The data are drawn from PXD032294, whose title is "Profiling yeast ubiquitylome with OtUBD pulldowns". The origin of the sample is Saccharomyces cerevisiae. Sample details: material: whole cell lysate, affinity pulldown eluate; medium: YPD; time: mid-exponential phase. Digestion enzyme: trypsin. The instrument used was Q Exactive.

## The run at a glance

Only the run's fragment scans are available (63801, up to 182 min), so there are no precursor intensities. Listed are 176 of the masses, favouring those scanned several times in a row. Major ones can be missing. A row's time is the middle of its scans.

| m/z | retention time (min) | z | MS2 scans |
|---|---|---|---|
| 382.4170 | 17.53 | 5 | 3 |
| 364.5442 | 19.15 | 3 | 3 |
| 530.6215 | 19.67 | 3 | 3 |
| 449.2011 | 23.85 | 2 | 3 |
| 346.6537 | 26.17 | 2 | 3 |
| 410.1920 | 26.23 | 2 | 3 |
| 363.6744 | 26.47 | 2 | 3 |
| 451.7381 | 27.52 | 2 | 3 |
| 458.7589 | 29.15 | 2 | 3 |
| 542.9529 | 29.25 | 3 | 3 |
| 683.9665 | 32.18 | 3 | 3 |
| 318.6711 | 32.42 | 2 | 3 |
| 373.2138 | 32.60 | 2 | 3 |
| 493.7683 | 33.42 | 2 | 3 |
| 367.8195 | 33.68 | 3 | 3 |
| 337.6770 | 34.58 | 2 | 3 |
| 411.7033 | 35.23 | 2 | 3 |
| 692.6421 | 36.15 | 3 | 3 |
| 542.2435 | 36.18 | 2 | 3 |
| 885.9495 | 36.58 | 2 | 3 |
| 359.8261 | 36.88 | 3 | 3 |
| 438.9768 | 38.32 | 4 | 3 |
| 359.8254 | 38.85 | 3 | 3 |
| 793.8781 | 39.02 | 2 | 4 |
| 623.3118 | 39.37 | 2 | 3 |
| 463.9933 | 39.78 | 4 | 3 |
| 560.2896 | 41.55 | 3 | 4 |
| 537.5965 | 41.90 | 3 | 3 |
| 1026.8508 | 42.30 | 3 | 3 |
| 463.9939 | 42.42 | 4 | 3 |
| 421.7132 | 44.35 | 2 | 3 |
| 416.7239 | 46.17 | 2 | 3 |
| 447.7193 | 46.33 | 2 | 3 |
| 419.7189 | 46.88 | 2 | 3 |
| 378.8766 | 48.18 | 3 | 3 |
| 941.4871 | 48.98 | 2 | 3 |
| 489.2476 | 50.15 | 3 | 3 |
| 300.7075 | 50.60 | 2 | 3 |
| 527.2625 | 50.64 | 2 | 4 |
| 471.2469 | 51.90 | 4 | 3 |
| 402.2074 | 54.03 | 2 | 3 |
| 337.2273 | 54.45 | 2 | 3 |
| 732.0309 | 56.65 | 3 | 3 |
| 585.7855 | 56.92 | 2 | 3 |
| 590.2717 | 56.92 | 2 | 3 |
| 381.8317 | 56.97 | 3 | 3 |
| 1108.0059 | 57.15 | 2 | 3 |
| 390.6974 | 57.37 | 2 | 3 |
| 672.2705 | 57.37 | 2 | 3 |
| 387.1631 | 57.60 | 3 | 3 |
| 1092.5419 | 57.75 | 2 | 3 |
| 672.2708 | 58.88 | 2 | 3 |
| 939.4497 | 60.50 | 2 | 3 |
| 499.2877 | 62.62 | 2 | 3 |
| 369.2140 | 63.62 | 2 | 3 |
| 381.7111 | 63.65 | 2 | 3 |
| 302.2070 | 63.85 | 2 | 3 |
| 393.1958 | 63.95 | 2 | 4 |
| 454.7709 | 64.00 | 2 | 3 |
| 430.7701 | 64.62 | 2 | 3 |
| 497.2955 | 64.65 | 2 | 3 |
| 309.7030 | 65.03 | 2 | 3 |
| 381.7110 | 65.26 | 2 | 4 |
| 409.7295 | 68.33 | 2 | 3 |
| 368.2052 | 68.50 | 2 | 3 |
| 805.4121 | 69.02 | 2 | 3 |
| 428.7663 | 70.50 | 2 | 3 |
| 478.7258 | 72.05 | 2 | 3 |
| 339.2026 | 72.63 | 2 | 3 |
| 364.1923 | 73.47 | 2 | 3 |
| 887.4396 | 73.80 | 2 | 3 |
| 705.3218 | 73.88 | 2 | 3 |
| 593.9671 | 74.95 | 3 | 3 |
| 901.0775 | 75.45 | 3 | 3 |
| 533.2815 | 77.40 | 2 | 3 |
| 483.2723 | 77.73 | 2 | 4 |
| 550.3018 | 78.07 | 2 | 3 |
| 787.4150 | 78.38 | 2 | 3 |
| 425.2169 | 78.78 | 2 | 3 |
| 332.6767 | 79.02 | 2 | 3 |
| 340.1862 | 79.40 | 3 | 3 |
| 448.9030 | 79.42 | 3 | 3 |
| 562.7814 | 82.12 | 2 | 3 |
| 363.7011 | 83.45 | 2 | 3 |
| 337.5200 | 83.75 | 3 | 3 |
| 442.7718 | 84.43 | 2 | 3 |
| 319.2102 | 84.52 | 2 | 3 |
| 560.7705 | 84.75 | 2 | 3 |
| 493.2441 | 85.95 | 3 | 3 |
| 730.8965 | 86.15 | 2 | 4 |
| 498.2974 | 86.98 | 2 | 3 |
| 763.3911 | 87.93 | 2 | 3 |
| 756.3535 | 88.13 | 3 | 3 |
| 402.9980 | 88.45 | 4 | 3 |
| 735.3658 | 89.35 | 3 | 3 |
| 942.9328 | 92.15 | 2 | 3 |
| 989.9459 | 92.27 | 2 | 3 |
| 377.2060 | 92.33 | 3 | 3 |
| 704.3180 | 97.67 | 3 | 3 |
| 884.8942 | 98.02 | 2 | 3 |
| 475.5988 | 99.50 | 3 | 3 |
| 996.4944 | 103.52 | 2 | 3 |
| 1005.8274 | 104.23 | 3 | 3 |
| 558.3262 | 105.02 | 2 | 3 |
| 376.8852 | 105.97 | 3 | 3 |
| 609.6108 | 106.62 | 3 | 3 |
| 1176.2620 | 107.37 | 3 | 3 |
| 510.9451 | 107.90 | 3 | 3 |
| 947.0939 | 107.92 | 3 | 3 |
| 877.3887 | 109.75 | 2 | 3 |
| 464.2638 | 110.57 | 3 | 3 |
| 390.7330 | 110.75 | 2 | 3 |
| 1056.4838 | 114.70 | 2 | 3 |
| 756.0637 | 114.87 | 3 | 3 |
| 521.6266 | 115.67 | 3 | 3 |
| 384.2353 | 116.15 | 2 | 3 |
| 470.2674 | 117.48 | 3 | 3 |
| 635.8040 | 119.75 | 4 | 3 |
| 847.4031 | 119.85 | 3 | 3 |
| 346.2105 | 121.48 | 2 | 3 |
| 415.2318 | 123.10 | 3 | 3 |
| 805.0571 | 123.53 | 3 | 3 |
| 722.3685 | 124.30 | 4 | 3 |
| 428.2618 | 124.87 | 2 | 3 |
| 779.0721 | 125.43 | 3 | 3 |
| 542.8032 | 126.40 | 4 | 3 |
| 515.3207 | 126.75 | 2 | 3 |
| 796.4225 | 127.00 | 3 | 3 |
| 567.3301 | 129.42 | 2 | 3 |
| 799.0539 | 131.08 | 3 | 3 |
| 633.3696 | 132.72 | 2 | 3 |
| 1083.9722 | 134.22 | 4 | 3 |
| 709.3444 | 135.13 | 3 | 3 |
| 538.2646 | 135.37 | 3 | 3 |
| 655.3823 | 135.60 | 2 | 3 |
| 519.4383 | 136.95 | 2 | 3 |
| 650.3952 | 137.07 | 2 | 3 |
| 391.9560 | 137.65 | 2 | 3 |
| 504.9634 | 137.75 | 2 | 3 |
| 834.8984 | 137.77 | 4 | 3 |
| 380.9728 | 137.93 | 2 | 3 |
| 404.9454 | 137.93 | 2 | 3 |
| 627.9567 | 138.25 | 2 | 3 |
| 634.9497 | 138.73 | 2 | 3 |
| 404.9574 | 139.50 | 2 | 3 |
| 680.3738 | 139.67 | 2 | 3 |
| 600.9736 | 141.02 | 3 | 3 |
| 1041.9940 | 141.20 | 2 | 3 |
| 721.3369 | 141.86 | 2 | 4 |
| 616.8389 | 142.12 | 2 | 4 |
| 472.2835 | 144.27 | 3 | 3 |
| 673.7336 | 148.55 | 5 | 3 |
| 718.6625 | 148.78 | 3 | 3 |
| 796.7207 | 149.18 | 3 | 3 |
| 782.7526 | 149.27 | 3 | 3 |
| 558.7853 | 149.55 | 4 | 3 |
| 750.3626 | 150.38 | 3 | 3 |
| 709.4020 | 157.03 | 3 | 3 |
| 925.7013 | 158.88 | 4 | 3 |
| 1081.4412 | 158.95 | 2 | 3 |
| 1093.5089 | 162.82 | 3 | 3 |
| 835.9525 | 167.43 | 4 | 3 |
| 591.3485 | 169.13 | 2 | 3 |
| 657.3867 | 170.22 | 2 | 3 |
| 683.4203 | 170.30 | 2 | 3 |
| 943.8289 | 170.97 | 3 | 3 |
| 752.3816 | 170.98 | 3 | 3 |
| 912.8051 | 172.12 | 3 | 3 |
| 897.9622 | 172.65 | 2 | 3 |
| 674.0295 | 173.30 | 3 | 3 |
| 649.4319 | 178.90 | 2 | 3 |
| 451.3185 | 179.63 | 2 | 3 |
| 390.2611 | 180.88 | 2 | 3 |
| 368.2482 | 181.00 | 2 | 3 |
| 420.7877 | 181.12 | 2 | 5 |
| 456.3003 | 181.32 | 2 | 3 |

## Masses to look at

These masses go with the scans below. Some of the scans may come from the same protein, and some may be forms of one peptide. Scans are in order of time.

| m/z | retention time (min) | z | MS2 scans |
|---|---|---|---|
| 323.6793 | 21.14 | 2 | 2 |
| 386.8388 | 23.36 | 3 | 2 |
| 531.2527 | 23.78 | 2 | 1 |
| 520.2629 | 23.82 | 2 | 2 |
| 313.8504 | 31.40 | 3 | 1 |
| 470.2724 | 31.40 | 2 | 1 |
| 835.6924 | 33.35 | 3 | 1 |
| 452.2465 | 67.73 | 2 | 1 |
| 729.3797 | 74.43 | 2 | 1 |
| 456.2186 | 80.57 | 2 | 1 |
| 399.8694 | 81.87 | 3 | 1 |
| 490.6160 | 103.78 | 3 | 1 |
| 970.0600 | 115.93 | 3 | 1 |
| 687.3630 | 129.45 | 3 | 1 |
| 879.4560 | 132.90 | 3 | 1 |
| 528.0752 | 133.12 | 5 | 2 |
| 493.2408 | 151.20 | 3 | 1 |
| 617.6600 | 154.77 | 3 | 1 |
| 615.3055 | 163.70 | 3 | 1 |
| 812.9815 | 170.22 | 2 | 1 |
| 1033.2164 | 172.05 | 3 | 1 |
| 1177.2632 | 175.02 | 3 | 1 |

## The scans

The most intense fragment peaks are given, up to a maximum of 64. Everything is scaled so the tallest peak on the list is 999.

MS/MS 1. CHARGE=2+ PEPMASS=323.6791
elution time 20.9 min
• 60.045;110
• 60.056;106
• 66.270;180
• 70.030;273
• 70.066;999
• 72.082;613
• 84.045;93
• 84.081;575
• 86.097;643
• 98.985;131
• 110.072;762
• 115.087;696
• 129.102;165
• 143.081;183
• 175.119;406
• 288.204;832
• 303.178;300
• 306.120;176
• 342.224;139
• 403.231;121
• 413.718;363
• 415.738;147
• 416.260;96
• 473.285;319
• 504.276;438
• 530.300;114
Proposed peptide: AANSVGK
Confidence: 0.60
Runners-up: another sequence or form (prob. 0.40)
Protein: Vacuolar morphogenesis protein 7 (VAM7, P32912), if the peptide is right
Annotated peaks: 60.045 [imm S], 72.082 [imm V], 84.081 [imm K-NH3], 115.087 [a2+], 129.102 [y1-H2O+], 143.081 [b2+], 504.276 [y5+]

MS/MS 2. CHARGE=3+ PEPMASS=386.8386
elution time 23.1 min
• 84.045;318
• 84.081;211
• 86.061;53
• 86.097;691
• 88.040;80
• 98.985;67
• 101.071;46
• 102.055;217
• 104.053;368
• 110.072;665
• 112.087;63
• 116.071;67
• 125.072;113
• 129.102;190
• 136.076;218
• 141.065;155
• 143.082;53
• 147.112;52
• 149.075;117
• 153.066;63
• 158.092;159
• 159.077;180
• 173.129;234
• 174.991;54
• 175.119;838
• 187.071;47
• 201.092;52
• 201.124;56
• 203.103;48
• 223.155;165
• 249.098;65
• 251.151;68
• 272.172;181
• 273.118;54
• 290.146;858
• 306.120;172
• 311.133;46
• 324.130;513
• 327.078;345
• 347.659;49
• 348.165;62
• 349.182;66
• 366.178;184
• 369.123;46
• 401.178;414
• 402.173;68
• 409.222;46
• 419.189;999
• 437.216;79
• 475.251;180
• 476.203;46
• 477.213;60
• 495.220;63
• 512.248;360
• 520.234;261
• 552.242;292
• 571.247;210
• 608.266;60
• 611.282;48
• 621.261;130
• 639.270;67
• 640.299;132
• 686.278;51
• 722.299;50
Proposed peptide: GEHIN(deam)STEDR
Confidence: 0.99
Protein: Glucose-6-phosphate isomerase (PGI1, P12709)
Annotated peaks: 84.045 [imm E-H2O], 86.097 [imm L/I], 88.040 [imm D], 102.055 [imm E], 110.072 [imm H], 112.087 [imm R-NH3], 158.092 [y1-NH3+], 159.077 [a2+], 175.119 [y1+], 187.071 [b2+], 201.092 [y3-H2O++], 223.155 [int HI-CO], 251.151 [int HI], 273.118 [y2-NH3+], 290.146 [y2+], 306.120 [b3-H2O+], 311.133 [b6-H2O++], 324.130 [b3+], 366.178 [int HIN(deam)], 401.178 [y3-H2O+], 409.222 [a4+], 419.189 [y3+], 437.216 [b4+], 495.220 [int EHIN(deam)], 520.234 [y4+], 552.242 [b5+], 611.282 [a6+], 621.261 [b6-H2O+], 639.270 [b6+], 722.299 [y6+]

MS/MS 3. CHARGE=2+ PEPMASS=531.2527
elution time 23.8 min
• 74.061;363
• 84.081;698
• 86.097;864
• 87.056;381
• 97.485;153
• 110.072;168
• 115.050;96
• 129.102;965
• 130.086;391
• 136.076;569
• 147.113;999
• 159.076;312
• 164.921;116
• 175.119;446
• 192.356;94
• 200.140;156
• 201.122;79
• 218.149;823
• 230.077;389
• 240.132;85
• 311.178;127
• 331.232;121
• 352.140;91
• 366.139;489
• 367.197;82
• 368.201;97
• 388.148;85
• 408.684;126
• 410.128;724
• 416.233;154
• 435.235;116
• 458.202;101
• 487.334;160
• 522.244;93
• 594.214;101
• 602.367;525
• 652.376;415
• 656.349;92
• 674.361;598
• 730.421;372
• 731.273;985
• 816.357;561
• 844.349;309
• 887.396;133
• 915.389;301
Proposed peptide: TGNDPSHIAK + a sodium ion in place of a proton (+21.982 Da) (site open)
Confidence: 0.90
Protein: Glucose-6-phosphate isomerase (PGI1, P12709)
Annotated peaks: 74.061 [a1+], 84.081 [imm K-NH3], 86.097 [imm L/I], 87.056 [imm N], 110.072 [imm H], 129.102 [y1-H2O+], 130.086 [y1-NH3+], 147.113 [y1+], 159.076 [b2+], 200.140 [y2-H2O+], 201.122 [y2-NH3+], 218.149 [y2+], 331.232 [y3+], 366.139 [b7++], 410.128 [b4+], 435.235 [int PSHI], 458.202 [b9++], 522.244 [parent-H2O++], 594.214 [b6+], 652.376 [y6+], 731.273 [b7+], 816.357 [a8+], 844.349 [b8+], 887.396 [a9+], 915.389 [b9+]

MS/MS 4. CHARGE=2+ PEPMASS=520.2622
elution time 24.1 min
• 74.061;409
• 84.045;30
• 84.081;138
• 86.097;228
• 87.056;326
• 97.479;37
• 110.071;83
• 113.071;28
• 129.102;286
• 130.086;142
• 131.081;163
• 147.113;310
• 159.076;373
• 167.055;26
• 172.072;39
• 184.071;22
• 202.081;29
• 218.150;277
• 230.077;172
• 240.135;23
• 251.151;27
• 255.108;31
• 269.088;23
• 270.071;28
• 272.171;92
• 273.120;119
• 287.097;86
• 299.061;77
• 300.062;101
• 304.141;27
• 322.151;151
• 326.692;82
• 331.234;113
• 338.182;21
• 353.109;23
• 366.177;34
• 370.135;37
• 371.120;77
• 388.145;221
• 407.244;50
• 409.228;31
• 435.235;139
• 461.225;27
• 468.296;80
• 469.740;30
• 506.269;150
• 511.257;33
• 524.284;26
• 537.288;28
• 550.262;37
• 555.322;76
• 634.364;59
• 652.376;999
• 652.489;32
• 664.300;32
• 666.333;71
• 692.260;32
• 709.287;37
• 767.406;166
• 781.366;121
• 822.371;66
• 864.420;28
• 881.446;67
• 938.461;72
Against scan 3, this peptide measures about 21.98 Da lighter. Recurring here: that scan's b2+, y1+, y2+, y3+ and y6+. Shifted by that mass: that scan's b4+ to 388.145, b7+ to 709.287, b8+ to 822.371.
Proposed peptide: TGNDPSHIAK
Confidence: 0.99
Protein: Glucose-6-phosphate isomerase (PGI1, P12709)
Annotated peaks: 74.061 [a1+], 84.081 [imm K-NH3], 86.097 [imm L/I], 87.056 [imm N], 110.071 [imm H], 129.102 [y1-H2O+], 130.086 [y1-NH3+], 131.081 [a2+], 147.113 [y1+], 159.076 [b2+], 172.072 [int GN], 202.081 [int ND-CO], 218.150 [y2+], 230.077 [int ND], 251.151 [int HI], 255.108 [b3-H2O+], 273.120 [b3+], 287.097 [int GND], 304.141 [int PSH-H2O], 322.151 [int PSH], 326.692 [y6++], 331.234 [y3+], 338.182 [int SHI], 370.135 [b4-H2O+], 371.120 [b4-NH3+], 388.145 [b4+], 435.235 [int PSHI], 461.225 [y9-NH3++], 468.296 [y4+], 469.740 [y9++], 506.269 [int PSHIA], 511.257 [parent-H2O++], 555.322 [y5+], 634.364 [y6-H2O+], 652.376 [y6+], 692.260 [b7-NH3+], 709.287 [b7+], 767.406 [y7+], 822.371 [b8+], 864.420 [y8-NH3+], 881.446 [y8+], 938.461 [y9+]

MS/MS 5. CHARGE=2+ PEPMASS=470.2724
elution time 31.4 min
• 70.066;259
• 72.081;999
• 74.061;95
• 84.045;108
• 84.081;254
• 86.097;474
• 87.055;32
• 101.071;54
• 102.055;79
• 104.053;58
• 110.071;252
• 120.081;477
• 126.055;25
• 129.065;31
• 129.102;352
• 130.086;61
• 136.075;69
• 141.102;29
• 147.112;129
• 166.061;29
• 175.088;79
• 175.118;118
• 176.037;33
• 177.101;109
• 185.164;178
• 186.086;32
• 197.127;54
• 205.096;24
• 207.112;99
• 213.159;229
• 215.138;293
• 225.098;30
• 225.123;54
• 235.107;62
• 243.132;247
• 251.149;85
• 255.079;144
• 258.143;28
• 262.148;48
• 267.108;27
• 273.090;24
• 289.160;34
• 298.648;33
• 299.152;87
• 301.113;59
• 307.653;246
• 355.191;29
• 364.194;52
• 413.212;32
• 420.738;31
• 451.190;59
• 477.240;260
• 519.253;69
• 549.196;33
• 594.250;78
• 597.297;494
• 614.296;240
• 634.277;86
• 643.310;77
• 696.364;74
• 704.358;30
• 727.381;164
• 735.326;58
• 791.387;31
Proposed peptide: VLLHSTNR
Confidence: 0.99
Protein: Proteasome activator BLM10 (BLM10, P43583)
Annotated peaks: 72.081 [imm V], 74.061 [imm T], 86.097 [imm L/I], 87.055 [imm N], 110.071 [imm H], 175.118 [y1+], 185.164 [a2+], 213.159 [b2+], 225.098 [int HS], 251.149 [int LH], 289.160 [y2+], 298.648 [y5-H2O++], 307.653 [y5++], 355.191 [y6-H2O++], 364.194 [y6++], 420.738 [y7++], 477.240 [y4+], 614.296 [y5+], 727.381 [y6+]

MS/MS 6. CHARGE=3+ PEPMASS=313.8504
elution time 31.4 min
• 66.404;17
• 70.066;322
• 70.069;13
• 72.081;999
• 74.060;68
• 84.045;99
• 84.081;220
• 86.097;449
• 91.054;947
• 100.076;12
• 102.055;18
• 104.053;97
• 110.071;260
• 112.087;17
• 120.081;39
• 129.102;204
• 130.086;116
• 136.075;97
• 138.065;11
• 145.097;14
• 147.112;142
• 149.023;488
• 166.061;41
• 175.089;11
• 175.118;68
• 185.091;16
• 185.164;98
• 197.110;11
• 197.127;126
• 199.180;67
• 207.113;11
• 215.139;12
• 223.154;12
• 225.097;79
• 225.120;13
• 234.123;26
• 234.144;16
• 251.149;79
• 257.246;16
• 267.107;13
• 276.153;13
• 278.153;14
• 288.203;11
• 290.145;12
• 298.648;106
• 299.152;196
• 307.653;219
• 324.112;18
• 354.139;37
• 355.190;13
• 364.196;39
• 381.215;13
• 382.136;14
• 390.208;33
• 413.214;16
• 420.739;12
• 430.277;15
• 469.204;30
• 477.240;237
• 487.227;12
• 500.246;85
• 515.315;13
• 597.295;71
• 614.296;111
The same neutral mass as scan 5, in a different charge state and at about the same time. Shared peaks include scan 5's y1+, y4+, y5+, y5++, y6++ and y7++.
Proposed peptide: VLLHSTNR
Confidence: 0.99
Protein: Proteasome activator BLM10 (BLM10, P43583)
Annotated peaks: 72.081 [imm V], 74.060 [imm T], 86.097 [imm L/I], 110.071 [imm H], 112.087 [imm R-NH3], 175.118 [y1+], 185.164 [a2+], 298.648 [y5-H2O++], 307.653 [y5++], 355.190 [y6-H2O++], 364.196 [y6++], 390.208 [y3+], 420.739 [y7++], 477.240 [y4+], 614.296 [y5+]

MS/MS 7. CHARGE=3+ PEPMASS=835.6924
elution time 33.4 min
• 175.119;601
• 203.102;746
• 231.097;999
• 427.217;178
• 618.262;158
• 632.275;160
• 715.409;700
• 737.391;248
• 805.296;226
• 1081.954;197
Proposed peptide: TEITVDHTEEDSHNHQNNNDR
Confidence: 0.60
Runners-up: another sequence or form (prob. 0.40)
Protein: Manganese transporter SMF1 (SMF1, P38925), if the peptide is right
Annotated peaks: 175.119 [y1+], 203.102 [a2+], 231.097 [b2+], 427.217 [b4-H2O+], 618.262 [y10++], 632.275 [y5+]

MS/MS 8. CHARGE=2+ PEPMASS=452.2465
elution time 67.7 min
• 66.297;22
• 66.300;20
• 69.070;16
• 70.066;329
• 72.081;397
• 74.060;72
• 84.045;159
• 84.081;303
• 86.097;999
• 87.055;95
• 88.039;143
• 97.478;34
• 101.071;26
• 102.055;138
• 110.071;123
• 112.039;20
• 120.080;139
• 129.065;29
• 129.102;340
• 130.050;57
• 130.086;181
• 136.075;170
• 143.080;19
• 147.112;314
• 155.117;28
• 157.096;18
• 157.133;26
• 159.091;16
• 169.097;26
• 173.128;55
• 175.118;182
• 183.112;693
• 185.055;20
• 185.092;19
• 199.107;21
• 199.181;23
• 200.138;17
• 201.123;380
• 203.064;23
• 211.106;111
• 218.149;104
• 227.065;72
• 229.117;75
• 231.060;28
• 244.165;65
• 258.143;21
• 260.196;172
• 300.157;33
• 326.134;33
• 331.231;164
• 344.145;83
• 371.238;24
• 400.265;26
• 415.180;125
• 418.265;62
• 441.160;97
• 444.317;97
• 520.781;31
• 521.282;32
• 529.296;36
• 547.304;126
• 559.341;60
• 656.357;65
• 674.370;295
Proposed peptide: EVDDLALK with an M+1 precursor
Confidence: 0.99
Protein: Proteasome activator BLM10 (BLM10, P43583)
Annotated peaks: 72.081 [imm V], 84.045 [imm E-H2O], 84.081 [imm K-NH3], 86.097 [imm L/I], 88.039 [imm D], 102.055 [a1+], 129.102 [y1-H2O+], 130.086 [y1-NH3+], 147.112 [y1+], 201.123 [a2+], 203.064 [int DD-CO], 211.106 [b2-H2O+], 229.117 [b2+], 231.060 [int DD], 260.196 [y2+], 300.157 [int DLA], 326.134 [b3-H2O+], 331.231 [y3+], 344.145 [b3+], 415.180 [int DDLA], 441.160 [b4-H2O+], 444.317 [y4+], 559.341 [y5+], 656.357 [y6-H2O+], 674.370 [y6+]

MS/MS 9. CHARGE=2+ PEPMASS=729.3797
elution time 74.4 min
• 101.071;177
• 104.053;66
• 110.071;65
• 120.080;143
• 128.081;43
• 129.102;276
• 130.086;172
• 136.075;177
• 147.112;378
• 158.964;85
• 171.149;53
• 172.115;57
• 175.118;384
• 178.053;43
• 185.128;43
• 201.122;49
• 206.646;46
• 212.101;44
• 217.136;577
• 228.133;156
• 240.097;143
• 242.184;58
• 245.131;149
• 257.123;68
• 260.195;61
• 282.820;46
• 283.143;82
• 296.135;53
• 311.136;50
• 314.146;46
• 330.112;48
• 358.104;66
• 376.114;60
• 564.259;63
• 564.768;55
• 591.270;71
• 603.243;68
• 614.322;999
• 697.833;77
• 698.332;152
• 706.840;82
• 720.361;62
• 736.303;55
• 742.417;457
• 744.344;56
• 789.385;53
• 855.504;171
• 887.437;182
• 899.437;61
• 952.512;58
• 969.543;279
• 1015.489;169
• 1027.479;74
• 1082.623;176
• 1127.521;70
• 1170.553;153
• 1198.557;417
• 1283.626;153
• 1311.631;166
Proposed peptide: YFNYRPTNAAIK
Confidence: 0.90
Protein: Manganese transporter SMF1 (SMF1, P38925)
Annotated peaks: 120.080 [imm F], 129.102 [y1-H2O+], 130.086 [y1-NH3+], 136.075 [imm Y], 147.112 [y1+], 242.184 [y2-H2O+], 257.123 [int NAA], 260.195 [y2+], 283.143 [a2+], 311.136 [b2+], 564.259 [b9++], 591.270 [b10-NH3++], 744.344 [b5+], 1127.521 [b9+], 1198.557 [b10+], 1311.631 [b11+]

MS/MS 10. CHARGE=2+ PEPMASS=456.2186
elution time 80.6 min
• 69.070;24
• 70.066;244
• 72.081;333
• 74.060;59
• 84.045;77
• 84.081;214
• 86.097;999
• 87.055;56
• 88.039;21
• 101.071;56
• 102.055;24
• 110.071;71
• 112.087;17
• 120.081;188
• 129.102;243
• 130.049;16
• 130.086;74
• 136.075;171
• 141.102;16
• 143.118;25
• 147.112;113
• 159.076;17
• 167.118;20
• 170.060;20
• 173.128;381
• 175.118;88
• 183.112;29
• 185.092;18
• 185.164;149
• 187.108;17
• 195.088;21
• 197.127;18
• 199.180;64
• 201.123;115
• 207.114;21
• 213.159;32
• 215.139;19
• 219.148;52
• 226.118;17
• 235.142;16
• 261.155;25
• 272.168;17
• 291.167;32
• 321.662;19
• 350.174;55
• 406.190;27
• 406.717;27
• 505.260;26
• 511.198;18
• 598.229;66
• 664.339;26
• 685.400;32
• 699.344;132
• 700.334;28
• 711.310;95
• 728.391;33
Proposed peptide: SLLSTC(mmts)NK
Confidence: 0.99
Protein: Proteasome activator BLM10 (BLM10, P43583)
Annotated peaks: 74.060 [imm T], 84.081 [imm K-NH3], 86.097 [imm L/I], 87.055 [imm N], 129.102 [y1-H2O+], 130.086 [y1-NH3+], 147.112 [y1+], 173.128 [a2+], 183.112 [b2-H2O+], 201.123 [b2+], 261.155 [y2+], 511.198 [y4+], 598.229 [y5+], 711.310 [y6+]

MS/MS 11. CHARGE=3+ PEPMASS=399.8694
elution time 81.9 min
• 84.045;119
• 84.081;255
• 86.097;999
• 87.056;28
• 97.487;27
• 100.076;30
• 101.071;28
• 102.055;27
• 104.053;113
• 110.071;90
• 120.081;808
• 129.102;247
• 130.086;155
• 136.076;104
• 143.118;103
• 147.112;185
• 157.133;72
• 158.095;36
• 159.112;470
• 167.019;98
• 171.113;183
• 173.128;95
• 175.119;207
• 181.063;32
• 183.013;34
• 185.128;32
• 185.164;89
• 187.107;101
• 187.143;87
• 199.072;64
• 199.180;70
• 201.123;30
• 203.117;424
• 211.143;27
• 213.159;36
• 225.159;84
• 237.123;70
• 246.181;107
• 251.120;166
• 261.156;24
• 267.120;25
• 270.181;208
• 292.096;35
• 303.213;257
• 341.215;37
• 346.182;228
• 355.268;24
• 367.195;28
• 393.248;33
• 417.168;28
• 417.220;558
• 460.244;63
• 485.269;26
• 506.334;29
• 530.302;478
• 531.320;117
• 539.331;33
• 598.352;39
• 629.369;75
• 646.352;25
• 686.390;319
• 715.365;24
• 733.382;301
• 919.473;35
Proposed peptide: FMSVSDLDKR
Confidence: 0.99
Protein: Proteasome activator BLM10 (BLM10, P43583)
Annotated peaks: 84.081 [imm K-NH3], 86.097 [imm L/I], 104.053 [imm M], 120.081 [imm F], 158.095 [y1-NH3+], 175.119 [y1+], 251.120 [a2+], 303.213 [y2+], 367.195 [y6++], 460.244 [y8++], 531.320 [y4+], 646.352 [y5+], 715.365 [y6-H2O+], 733.382 [y6+], 919.473 [y8+]

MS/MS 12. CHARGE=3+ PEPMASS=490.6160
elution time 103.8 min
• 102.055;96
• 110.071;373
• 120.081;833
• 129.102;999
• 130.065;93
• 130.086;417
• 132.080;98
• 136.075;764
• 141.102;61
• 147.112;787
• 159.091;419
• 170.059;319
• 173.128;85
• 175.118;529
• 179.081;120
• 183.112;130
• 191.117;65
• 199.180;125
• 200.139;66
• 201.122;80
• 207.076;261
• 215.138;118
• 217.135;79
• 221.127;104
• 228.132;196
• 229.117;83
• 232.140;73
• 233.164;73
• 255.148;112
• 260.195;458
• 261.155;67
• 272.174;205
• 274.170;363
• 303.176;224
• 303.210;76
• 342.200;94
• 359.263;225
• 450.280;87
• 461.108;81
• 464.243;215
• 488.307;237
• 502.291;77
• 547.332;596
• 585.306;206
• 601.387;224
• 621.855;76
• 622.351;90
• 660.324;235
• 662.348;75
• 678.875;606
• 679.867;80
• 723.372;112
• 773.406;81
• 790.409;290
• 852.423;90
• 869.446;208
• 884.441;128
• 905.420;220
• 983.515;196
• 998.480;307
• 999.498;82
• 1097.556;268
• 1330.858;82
Proposed peptide: LNLRENELEVLK
Confidence: 0.99
Protein: Proteasome activator BLM10 (BLM10, P43583)
Annotated peaks: 102.055 [imm E], 129.102 [y1-H2O+], 130.086 [y1-NH3+], 147.112 [y1+], 200.139 [a2+], 228.132 [b2+], 260.195 [y2+], 342.200 [int LEV], 359.263 [y3+], 488.307 [y4+], 601.387 [y5+], 621.855 [y10++], 622.351 [y10++ M+1], 678.875 [y11++], 723.372 [b6-NH3+], 852.423 [b7-NH3+], 869.446 [b7+]

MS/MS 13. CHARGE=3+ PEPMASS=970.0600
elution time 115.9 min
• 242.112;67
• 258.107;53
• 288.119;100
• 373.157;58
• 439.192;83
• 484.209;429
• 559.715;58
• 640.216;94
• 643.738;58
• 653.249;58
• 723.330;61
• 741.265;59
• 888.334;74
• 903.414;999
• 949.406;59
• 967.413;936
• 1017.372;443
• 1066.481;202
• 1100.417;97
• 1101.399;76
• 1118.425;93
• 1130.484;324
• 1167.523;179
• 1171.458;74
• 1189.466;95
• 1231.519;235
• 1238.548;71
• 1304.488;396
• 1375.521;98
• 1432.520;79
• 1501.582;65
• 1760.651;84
Proposed peptide: (ac)-SDEEHTFETADAGSSATYPM(ox)QC(mmts)SALR
Confidence: 0.90
Protein: Eukaryotic translation initiation factor 5A-1 (HYP2, P23301)
Annotated peaks: 258.107 [int ADA], 288.119 [int TAD], 484.209 [y8++], 559.715 [b9++], 640.216 [b5+], 643.738 [b11-H2O++], 723.330 [y6+], 741.265 [b6+], 888.334 [b7+], 903.414 [y8-CH4SO+], 949.406 [y8-H2O+], 967.413 [y8+], 1017.372 [b8+], 1066.481 [y9-CH4SO+], 1100.417 [b9-H2O+], 1118.425 [b9+], 1130.484 [y9+], 1167.523 [y10-CH4SO+], 1171.458 [b10-H2O+], 1189.466 [b10+], 1231.519 [y10+], 1304.488 [b11+], 1375.521 [b12+], 1501.582 [b14-H2O+]

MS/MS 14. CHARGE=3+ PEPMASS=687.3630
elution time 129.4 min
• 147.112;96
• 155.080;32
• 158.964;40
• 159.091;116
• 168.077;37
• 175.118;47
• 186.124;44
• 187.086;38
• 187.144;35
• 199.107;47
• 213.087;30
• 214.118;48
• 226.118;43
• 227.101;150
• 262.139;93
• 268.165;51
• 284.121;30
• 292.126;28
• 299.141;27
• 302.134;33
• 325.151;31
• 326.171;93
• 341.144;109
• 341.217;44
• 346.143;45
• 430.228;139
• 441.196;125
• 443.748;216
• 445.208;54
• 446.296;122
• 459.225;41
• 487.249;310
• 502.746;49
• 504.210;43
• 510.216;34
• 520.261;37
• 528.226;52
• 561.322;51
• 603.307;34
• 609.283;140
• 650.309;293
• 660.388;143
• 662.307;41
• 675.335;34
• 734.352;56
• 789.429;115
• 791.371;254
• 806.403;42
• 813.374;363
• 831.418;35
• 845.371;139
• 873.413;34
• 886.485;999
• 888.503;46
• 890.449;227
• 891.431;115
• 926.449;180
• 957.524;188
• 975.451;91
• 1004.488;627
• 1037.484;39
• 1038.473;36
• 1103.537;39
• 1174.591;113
Proposed peptide: KPMYVDGVNVAPEVDSVLK
Confidence: 0.99
Protein: Glucose-6-phosphate isomerase (PGI1, P12709)
Annotated peaks: 147.112 [y1+], 186.124 [int VN-CO], 199.107 [int PE-CO], 214.118 [int VN], 227.101 [int PE], 268.165 [int VAP], 284.121 [int VDS-H2O], 302.134 [int VDS], 326.171 [int PEV], 441.196 [int PEVD], 443.748 [y8++], 446.296 [y4+], 502.746 [b9++], 520.261 [b4+], 528.226 [int PEVDS], 561.322 [y5+], 660.388 [y6+], 734.352 [b6+], 789.429 [y7+], 791.371 [b7+], 873.413 [b8-NH3+], 886.485 [y8+], 890.449 [b8+], 957.524 [y9+], 1004.488 [b9+], 1103.537 [b10+], 1174.591 [b11+]

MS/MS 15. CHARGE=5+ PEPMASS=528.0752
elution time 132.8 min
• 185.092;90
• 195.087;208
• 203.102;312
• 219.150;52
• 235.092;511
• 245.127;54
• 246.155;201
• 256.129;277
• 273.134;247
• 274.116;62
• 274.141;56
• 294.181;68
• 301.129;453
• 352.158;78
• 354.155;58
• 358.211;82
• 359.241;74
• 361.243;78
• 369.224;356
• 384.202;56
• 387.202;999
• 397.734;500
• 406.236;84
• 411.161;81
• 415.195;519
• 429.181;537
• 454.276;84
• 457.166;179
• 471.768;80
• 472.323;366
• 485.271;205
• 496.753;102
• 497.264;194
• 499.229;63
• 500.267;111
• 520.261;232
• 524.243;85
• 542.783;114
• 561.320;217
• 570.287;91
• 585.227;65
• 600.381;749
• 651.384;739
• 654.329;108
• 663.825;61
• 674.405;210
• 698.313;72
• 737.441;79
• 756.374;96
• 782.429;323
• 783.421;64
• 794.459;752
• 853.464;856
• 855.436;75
Proposed peptide: HYAGVLDVHFVSNIDGTHIAETLK
Confidence: 0.99
Protein: Glucose-6-phosphate isomerase (PGI1, P12709)
Annotated peaks: 273.134 [a2+], 301.129 [b2+], 352.158 [int DVH], 354.155 [b3-H2O+], 361.243 [y3+], 384.202 [int VHF], 406.236 [y7++], 411.161 [int DGTH], 429.181 [b4+], 485.271 [y9++], 496.753 [b9++], 499.229 [int DVHF], 542.783 [y10++], 561.320 [y5+], 570.287 [b10++], 654.329 [b12-H2O++], 674.405 [y6+], 756.374 [b7+], 855.436 [b8+]

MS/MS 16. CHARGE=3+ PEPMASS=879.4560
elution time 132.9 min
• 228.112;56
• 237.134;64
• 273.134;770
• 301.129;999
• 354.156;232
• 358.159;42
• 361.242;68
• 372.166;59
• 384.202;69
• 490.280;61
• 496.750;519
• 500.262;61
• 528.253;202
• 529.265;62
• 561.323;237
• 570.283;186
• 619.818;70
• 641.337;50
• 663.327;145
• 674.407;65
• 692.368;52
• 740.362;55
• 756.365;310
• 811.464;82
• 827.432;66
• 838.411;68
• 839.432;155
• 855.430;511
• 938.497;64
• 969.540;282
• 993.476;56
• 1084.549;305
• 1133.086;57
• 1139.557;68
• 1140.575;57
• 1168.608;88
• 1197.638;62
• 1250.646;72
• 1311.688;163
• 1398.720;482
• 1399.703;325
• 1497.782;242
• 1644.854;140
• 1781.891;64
The same neutral mass as scan 15, in a different charge state and at about the same time. The peaks in common include scan 15's b2+, b7+, b8+, b9++, b10++, y3+, y5+ and y6+.
Proposed peptide: HYAGVLDVHFVSNIDGTHIAETLK
Confidence: 0.99
Protein: Glucose-6-phosphate isomerase (PGI1, P12709)
Annotated peaks: 237.134 [y4-NH3++], 273.134 [a2+], 301.129 [b2+], 354.156 [b3-H2O+], 361.242 [y3+], 372.166 [b3+], 384.202 [int VHF], 490.280 [y4+], 496.750 [b9++], 500.262 [a5+], 528.253 [b5+], 561.323 [y5+], 570.283 [b10++], 619.818 [b11++], 641.337 [b6+], 663.327 [b12++], 674.407 [y6+], 756.365 [b7+], 811.464 [y7+], 827.432 [a8+], 855.430 [b8+], 969.540 [y9+], 1084.549 [y10+], 1133.086 [y21++], 1139.557 [b10+], 1168.608 [y22++], 1197.638 [y11+], 1311.688 [y12+], 1398.720 [y13+], 1497.782 [y14+], 1644.854 [y15+], 1781.891 [y16+]

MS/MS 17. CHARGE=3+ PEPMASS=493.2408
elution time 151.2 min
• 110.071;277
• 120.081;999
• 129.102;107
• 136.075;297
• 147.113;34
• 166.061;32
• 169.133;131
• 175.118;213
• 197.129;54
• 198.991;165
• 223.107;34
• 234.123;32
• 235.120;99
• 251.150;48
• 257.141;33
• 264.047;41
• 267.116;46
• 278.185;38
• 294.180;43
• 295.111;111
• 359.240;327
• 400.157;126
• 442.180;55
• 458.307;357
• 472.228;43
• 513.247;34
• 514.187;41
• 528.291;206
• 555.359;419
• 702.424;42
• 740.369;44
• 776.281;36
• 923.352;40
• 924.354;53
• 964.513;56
Proposed peptide: NC(mmts)LHFDFPVALR
Confidence: 0.99
Protein: Proteasome activator BLM10 (BLM10, P43583)
Annotated peaks: 110.071 [imm H], 120.081 [imm F], 169.133 [int PV-CO], 175.118 [y1+], 197.129 [int PV], 251.150 [int LH], 264.047 [b2+], 278.185 [y5++], 359.240 [y3+], 400.157 [int HFD], 458.307 [y4+], 513.247 [int LHFD], 514.187 [b4+], 555.359 [y5+], 702.424 [y6+], 776.281 [b6+], 923.352 [b7+], 964.513 [y8+]

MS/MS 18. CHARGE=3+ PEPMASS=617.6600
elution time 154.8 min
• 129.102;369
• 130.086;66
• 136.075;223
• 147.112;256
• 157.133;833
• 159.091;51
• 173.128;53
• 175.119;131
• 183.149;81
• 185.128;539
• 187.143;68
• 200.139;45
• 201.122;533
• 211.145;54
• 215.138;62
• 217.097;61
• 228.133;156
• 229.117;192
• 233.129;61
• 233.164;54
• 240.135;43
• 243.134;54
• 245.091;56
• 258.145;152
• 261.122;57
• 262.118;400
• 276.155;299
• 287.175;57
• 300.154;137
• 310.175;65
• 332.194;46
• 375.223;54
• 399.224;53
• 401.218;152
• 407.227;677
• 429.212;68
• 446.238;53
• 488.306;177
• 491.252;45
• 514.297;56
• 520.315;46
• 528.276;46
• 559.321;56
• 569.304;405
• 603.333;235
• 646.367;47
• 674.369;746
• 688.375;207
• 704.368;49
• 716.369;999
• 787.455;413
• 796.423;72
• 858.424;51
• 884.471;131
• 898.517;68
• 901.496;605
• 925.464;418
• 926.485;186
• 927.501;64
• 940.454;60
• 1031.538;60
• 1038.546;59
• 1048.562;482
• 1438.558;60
Proposed peptide: SVRPEFPIEEFLPYK
Confidence: 0.99
Protein: Proteasome activator BLM10 (BLM10, P43583)
Annotated peaks: 129.102 [y1-H2O+], 130.086 [y1-NH3+], 136.075 [imm Y], 147.112 [y1+], 310.175 [y2+], 407.227 [y3+], 520.315 [y4+], 528.276 [b9++], 569.304 [b5+], 688.375 [a6+], 716.369 [b6+], 796.423 [y6+], 925.464 [y7+], 1038.546 [y8+]

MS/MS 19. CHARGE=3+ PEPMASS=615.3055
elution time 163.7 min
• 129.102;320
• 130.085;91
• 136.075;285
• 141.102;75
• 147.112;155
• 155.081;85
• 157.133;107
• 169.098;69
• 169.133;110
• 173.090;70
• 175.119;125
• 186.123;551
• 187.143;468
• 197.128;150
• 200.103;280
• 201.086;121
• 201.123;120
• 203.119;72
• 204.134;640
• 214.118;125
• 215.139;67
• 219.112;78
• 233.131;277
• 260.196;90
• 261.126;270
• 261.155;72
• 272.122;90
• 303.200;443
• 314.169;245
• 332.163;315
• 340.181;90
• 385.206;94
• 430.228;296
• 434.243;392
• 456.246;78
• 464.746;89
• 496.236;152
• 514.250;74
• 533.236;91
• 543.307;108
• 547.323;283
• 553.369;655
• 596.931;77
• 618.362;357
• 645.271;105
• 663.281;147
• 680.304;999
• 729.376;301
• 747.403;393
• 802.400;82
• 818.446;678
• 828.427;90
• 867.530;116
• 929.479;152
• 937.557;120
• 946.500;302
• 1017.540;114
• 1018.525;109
Proposed peptide: M(ox)LASNFFAQAEALMVGK
Confidence: 0.99
Protein: Glucose-6-phosphate isomerase (PGI1, P12709)
Annotated peaks: 129.102 [y1-H2O+], 130.085 [y1-NH3+], 147.112 [y1+], 173.090 [int AE-CO], 186.123 [y2-H2O+], 197.128 [b2-CH4SO+], 200.103 [int AQ], 201.086 [int AE], 204.134 [y2+], 219.112 [int FA], 233.131 [a2+], 261.126 [b2+], 272.122 [int AEA], 303.200 [y3+], 314.169 [int EAL], 332.163 [b3+], 385.206 [int AEAL], 434.243 [y4+], 464.746 [y9-H2O++], 533.236 [b5+], 547.323 [y5+], 618.362 [y6+], 663.281 [b6-NH3+], 680.304 [b6+], 747.403 [y7+], 818.446 [y8+], 929.479 [y9-NH3+], 946.500 [y9+], 1017.540 [y10+]

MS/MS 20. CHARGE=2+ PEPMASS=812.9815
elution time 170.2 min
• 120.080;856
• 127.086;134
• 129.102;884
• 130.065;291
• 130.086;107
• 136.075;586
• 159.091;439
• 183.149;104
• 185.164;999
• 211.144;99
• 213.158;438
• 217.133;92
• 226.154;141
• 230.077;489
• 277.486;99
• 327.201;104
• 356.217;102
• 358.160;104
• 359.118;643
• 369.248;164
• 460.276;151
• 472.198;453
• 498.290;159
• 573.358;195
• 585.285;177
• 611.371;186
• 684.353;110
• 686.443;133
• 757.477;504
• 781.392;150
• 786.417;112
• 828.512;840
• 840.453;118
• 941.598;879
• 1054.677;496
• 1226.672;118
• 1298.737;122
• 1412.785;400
Proposed peptide: LVNDEIIAALIELAK
Confidence: 0.99
Protein: Glucose-6-phosphate isomerase (PGI1, P12709)
Annotated peaks: 129.102 [y1-H2O+], 130.086 [y1-NH3+], 185.164 [a2+], 213.158 [b2+], 230.077 [int ND], 327.201 [b3+], 356.217 [int EII], 358.160 [int DEI], 359.118 [int NDE], 369.248 [int IIAA], 460.276 [y4+], 472.198 [int NDEI], 573.358 [y5+], 684.353 [b6+], 686.443 [y6+], 757.477 [y7+], 828.512 [y8+], 941.598 [y9+], 1054.677 [y10+], 1298.737 [y12+], 1412.785 [y13+]

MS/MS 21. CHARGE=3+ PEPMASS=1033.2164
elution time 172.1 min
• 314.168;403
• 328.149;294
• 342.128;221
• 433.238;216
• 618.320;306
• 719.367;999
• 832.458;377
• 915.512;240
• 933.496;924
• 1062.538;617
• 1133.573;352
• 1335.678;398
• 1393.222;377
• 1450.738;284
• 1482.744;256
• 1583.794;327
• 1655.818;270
Proposed peptide: VVDPETTLFLIASKTFTTAETITNANTAK
Confidence: 0.90
Protein: Glucose-6-phosphate isomerase (PGI1, P12709)
Annotated peaks: 314.168 [b3+], 328.149 [int PET], 342.128 [int DPE], 433.238 [y4+], 618.320 [y6+], 719.367 [y7+], 832.458 [y8+], 933.496 [y9+], 1062.538 [y10+], 1133.573 [y11+], 1335.678 [y13+], 1482.744 [y14+], 1583.794 [y15+]

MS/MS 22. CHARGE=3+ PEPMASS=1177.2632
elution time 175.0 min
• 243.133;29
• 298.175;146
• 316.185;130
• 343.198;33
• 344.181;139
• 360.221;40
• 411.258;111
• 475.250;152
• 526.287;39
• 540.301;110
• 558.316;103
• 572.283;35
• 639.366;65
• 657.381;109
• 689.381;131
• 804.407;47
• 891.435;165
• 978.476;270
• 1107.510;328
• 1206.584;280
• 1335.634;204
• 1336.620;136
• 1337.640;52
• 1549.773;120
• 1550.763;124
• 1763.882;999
Proposed peptide: unidentified

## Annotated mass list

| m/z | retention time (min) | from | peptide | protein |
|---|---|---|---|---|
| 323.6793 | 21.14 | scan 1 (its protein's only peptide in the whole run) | AANSVGK (uncertain) | VAM7, if the peptide is right (rests on one peptide) |
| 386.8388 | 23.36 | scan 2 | GEHIN(deam)STEDR | PGI1 |
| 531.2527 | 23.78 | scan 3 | TGNDPSHIAK plus a sodium ion in place of a proton (+21.982 Da), site not determined | PGI1 |
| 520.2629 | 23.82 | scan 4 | TGNDPSHIAK | PGI1 |
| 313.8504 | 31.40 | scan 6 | VLLHSTNR | BLM10 |
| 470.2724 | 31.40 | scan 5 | VLLHSTNR | BLM10 |
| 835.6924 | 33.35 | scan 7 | TEITVDHTEEDSHNHQNNNDR (uncertain) | SMF1, if the peptide is right |
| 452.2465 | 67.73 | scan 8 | EVDDLALK with an M+1 precursor | BLM10 |
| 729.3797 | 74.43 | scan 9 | YFNYRPTNAAIK | SMF1 |
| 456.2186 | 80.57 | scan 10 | SLLSTC(mmts)NK | BLM10 |
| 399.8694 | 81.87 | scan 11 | FMSVSDLDKR | BLM10 |
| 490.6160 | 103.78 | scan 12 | LNLRENELEVLK | BLM10 |
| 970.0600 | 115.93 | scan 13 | (ac)-SDEEHTFETADAGSSATYPM(ox)QC(mmts)SALR | HYP2 |
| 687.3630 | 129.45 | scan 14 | KPMYVDGVNVAPEVDSVLK | PGI1 |
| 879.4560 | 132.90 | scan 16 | HYAGVLDVHFVSNIDGTHIAETLK | PGI1 |
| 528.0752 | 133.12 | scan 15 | HYAGVLDVHFVSNIDGTHIAETLK | PGI1 |
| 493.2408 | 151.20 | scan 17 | NC(mmts)LHFDFPVALR | BLM10 |
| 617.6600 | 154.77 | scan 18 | SVRPEFPIEEFLPYK | BLM10 |
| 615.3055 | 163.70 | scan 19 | M(ox)LASNFFAQAEALMVGK | PGI1 |
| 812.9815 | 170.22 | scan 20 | LVNDEIIAALIELAK | PGI1 |
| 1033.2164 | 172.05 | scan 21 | VVDPETTLFLIASKTFTTAETITNANTAK | PGI1 |
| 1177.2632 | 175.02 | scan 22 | unlabelled | - |

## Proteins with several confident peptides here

- Scans 2, 3, 4, 14, 15, 16, 19, 20 and 21: 7 peptides of Glucose-6-phosphate isomerase (PGI1, P12709). These scans cover residues 68-82, 96-105, 118-136, 182-234, 241-250 and 433-449 of its 554 residues.
- Scans 5, 6, 8, 10, 11, 12, 17 and 18: 7 peptides of Proteasome activator BLM10 (BLM10, P43583). These scans cover residues 115-129, 173-180, 249-260, 1264-1271, 1505-1512, 1589-1600 and 1687-1696 of its 2143 residues.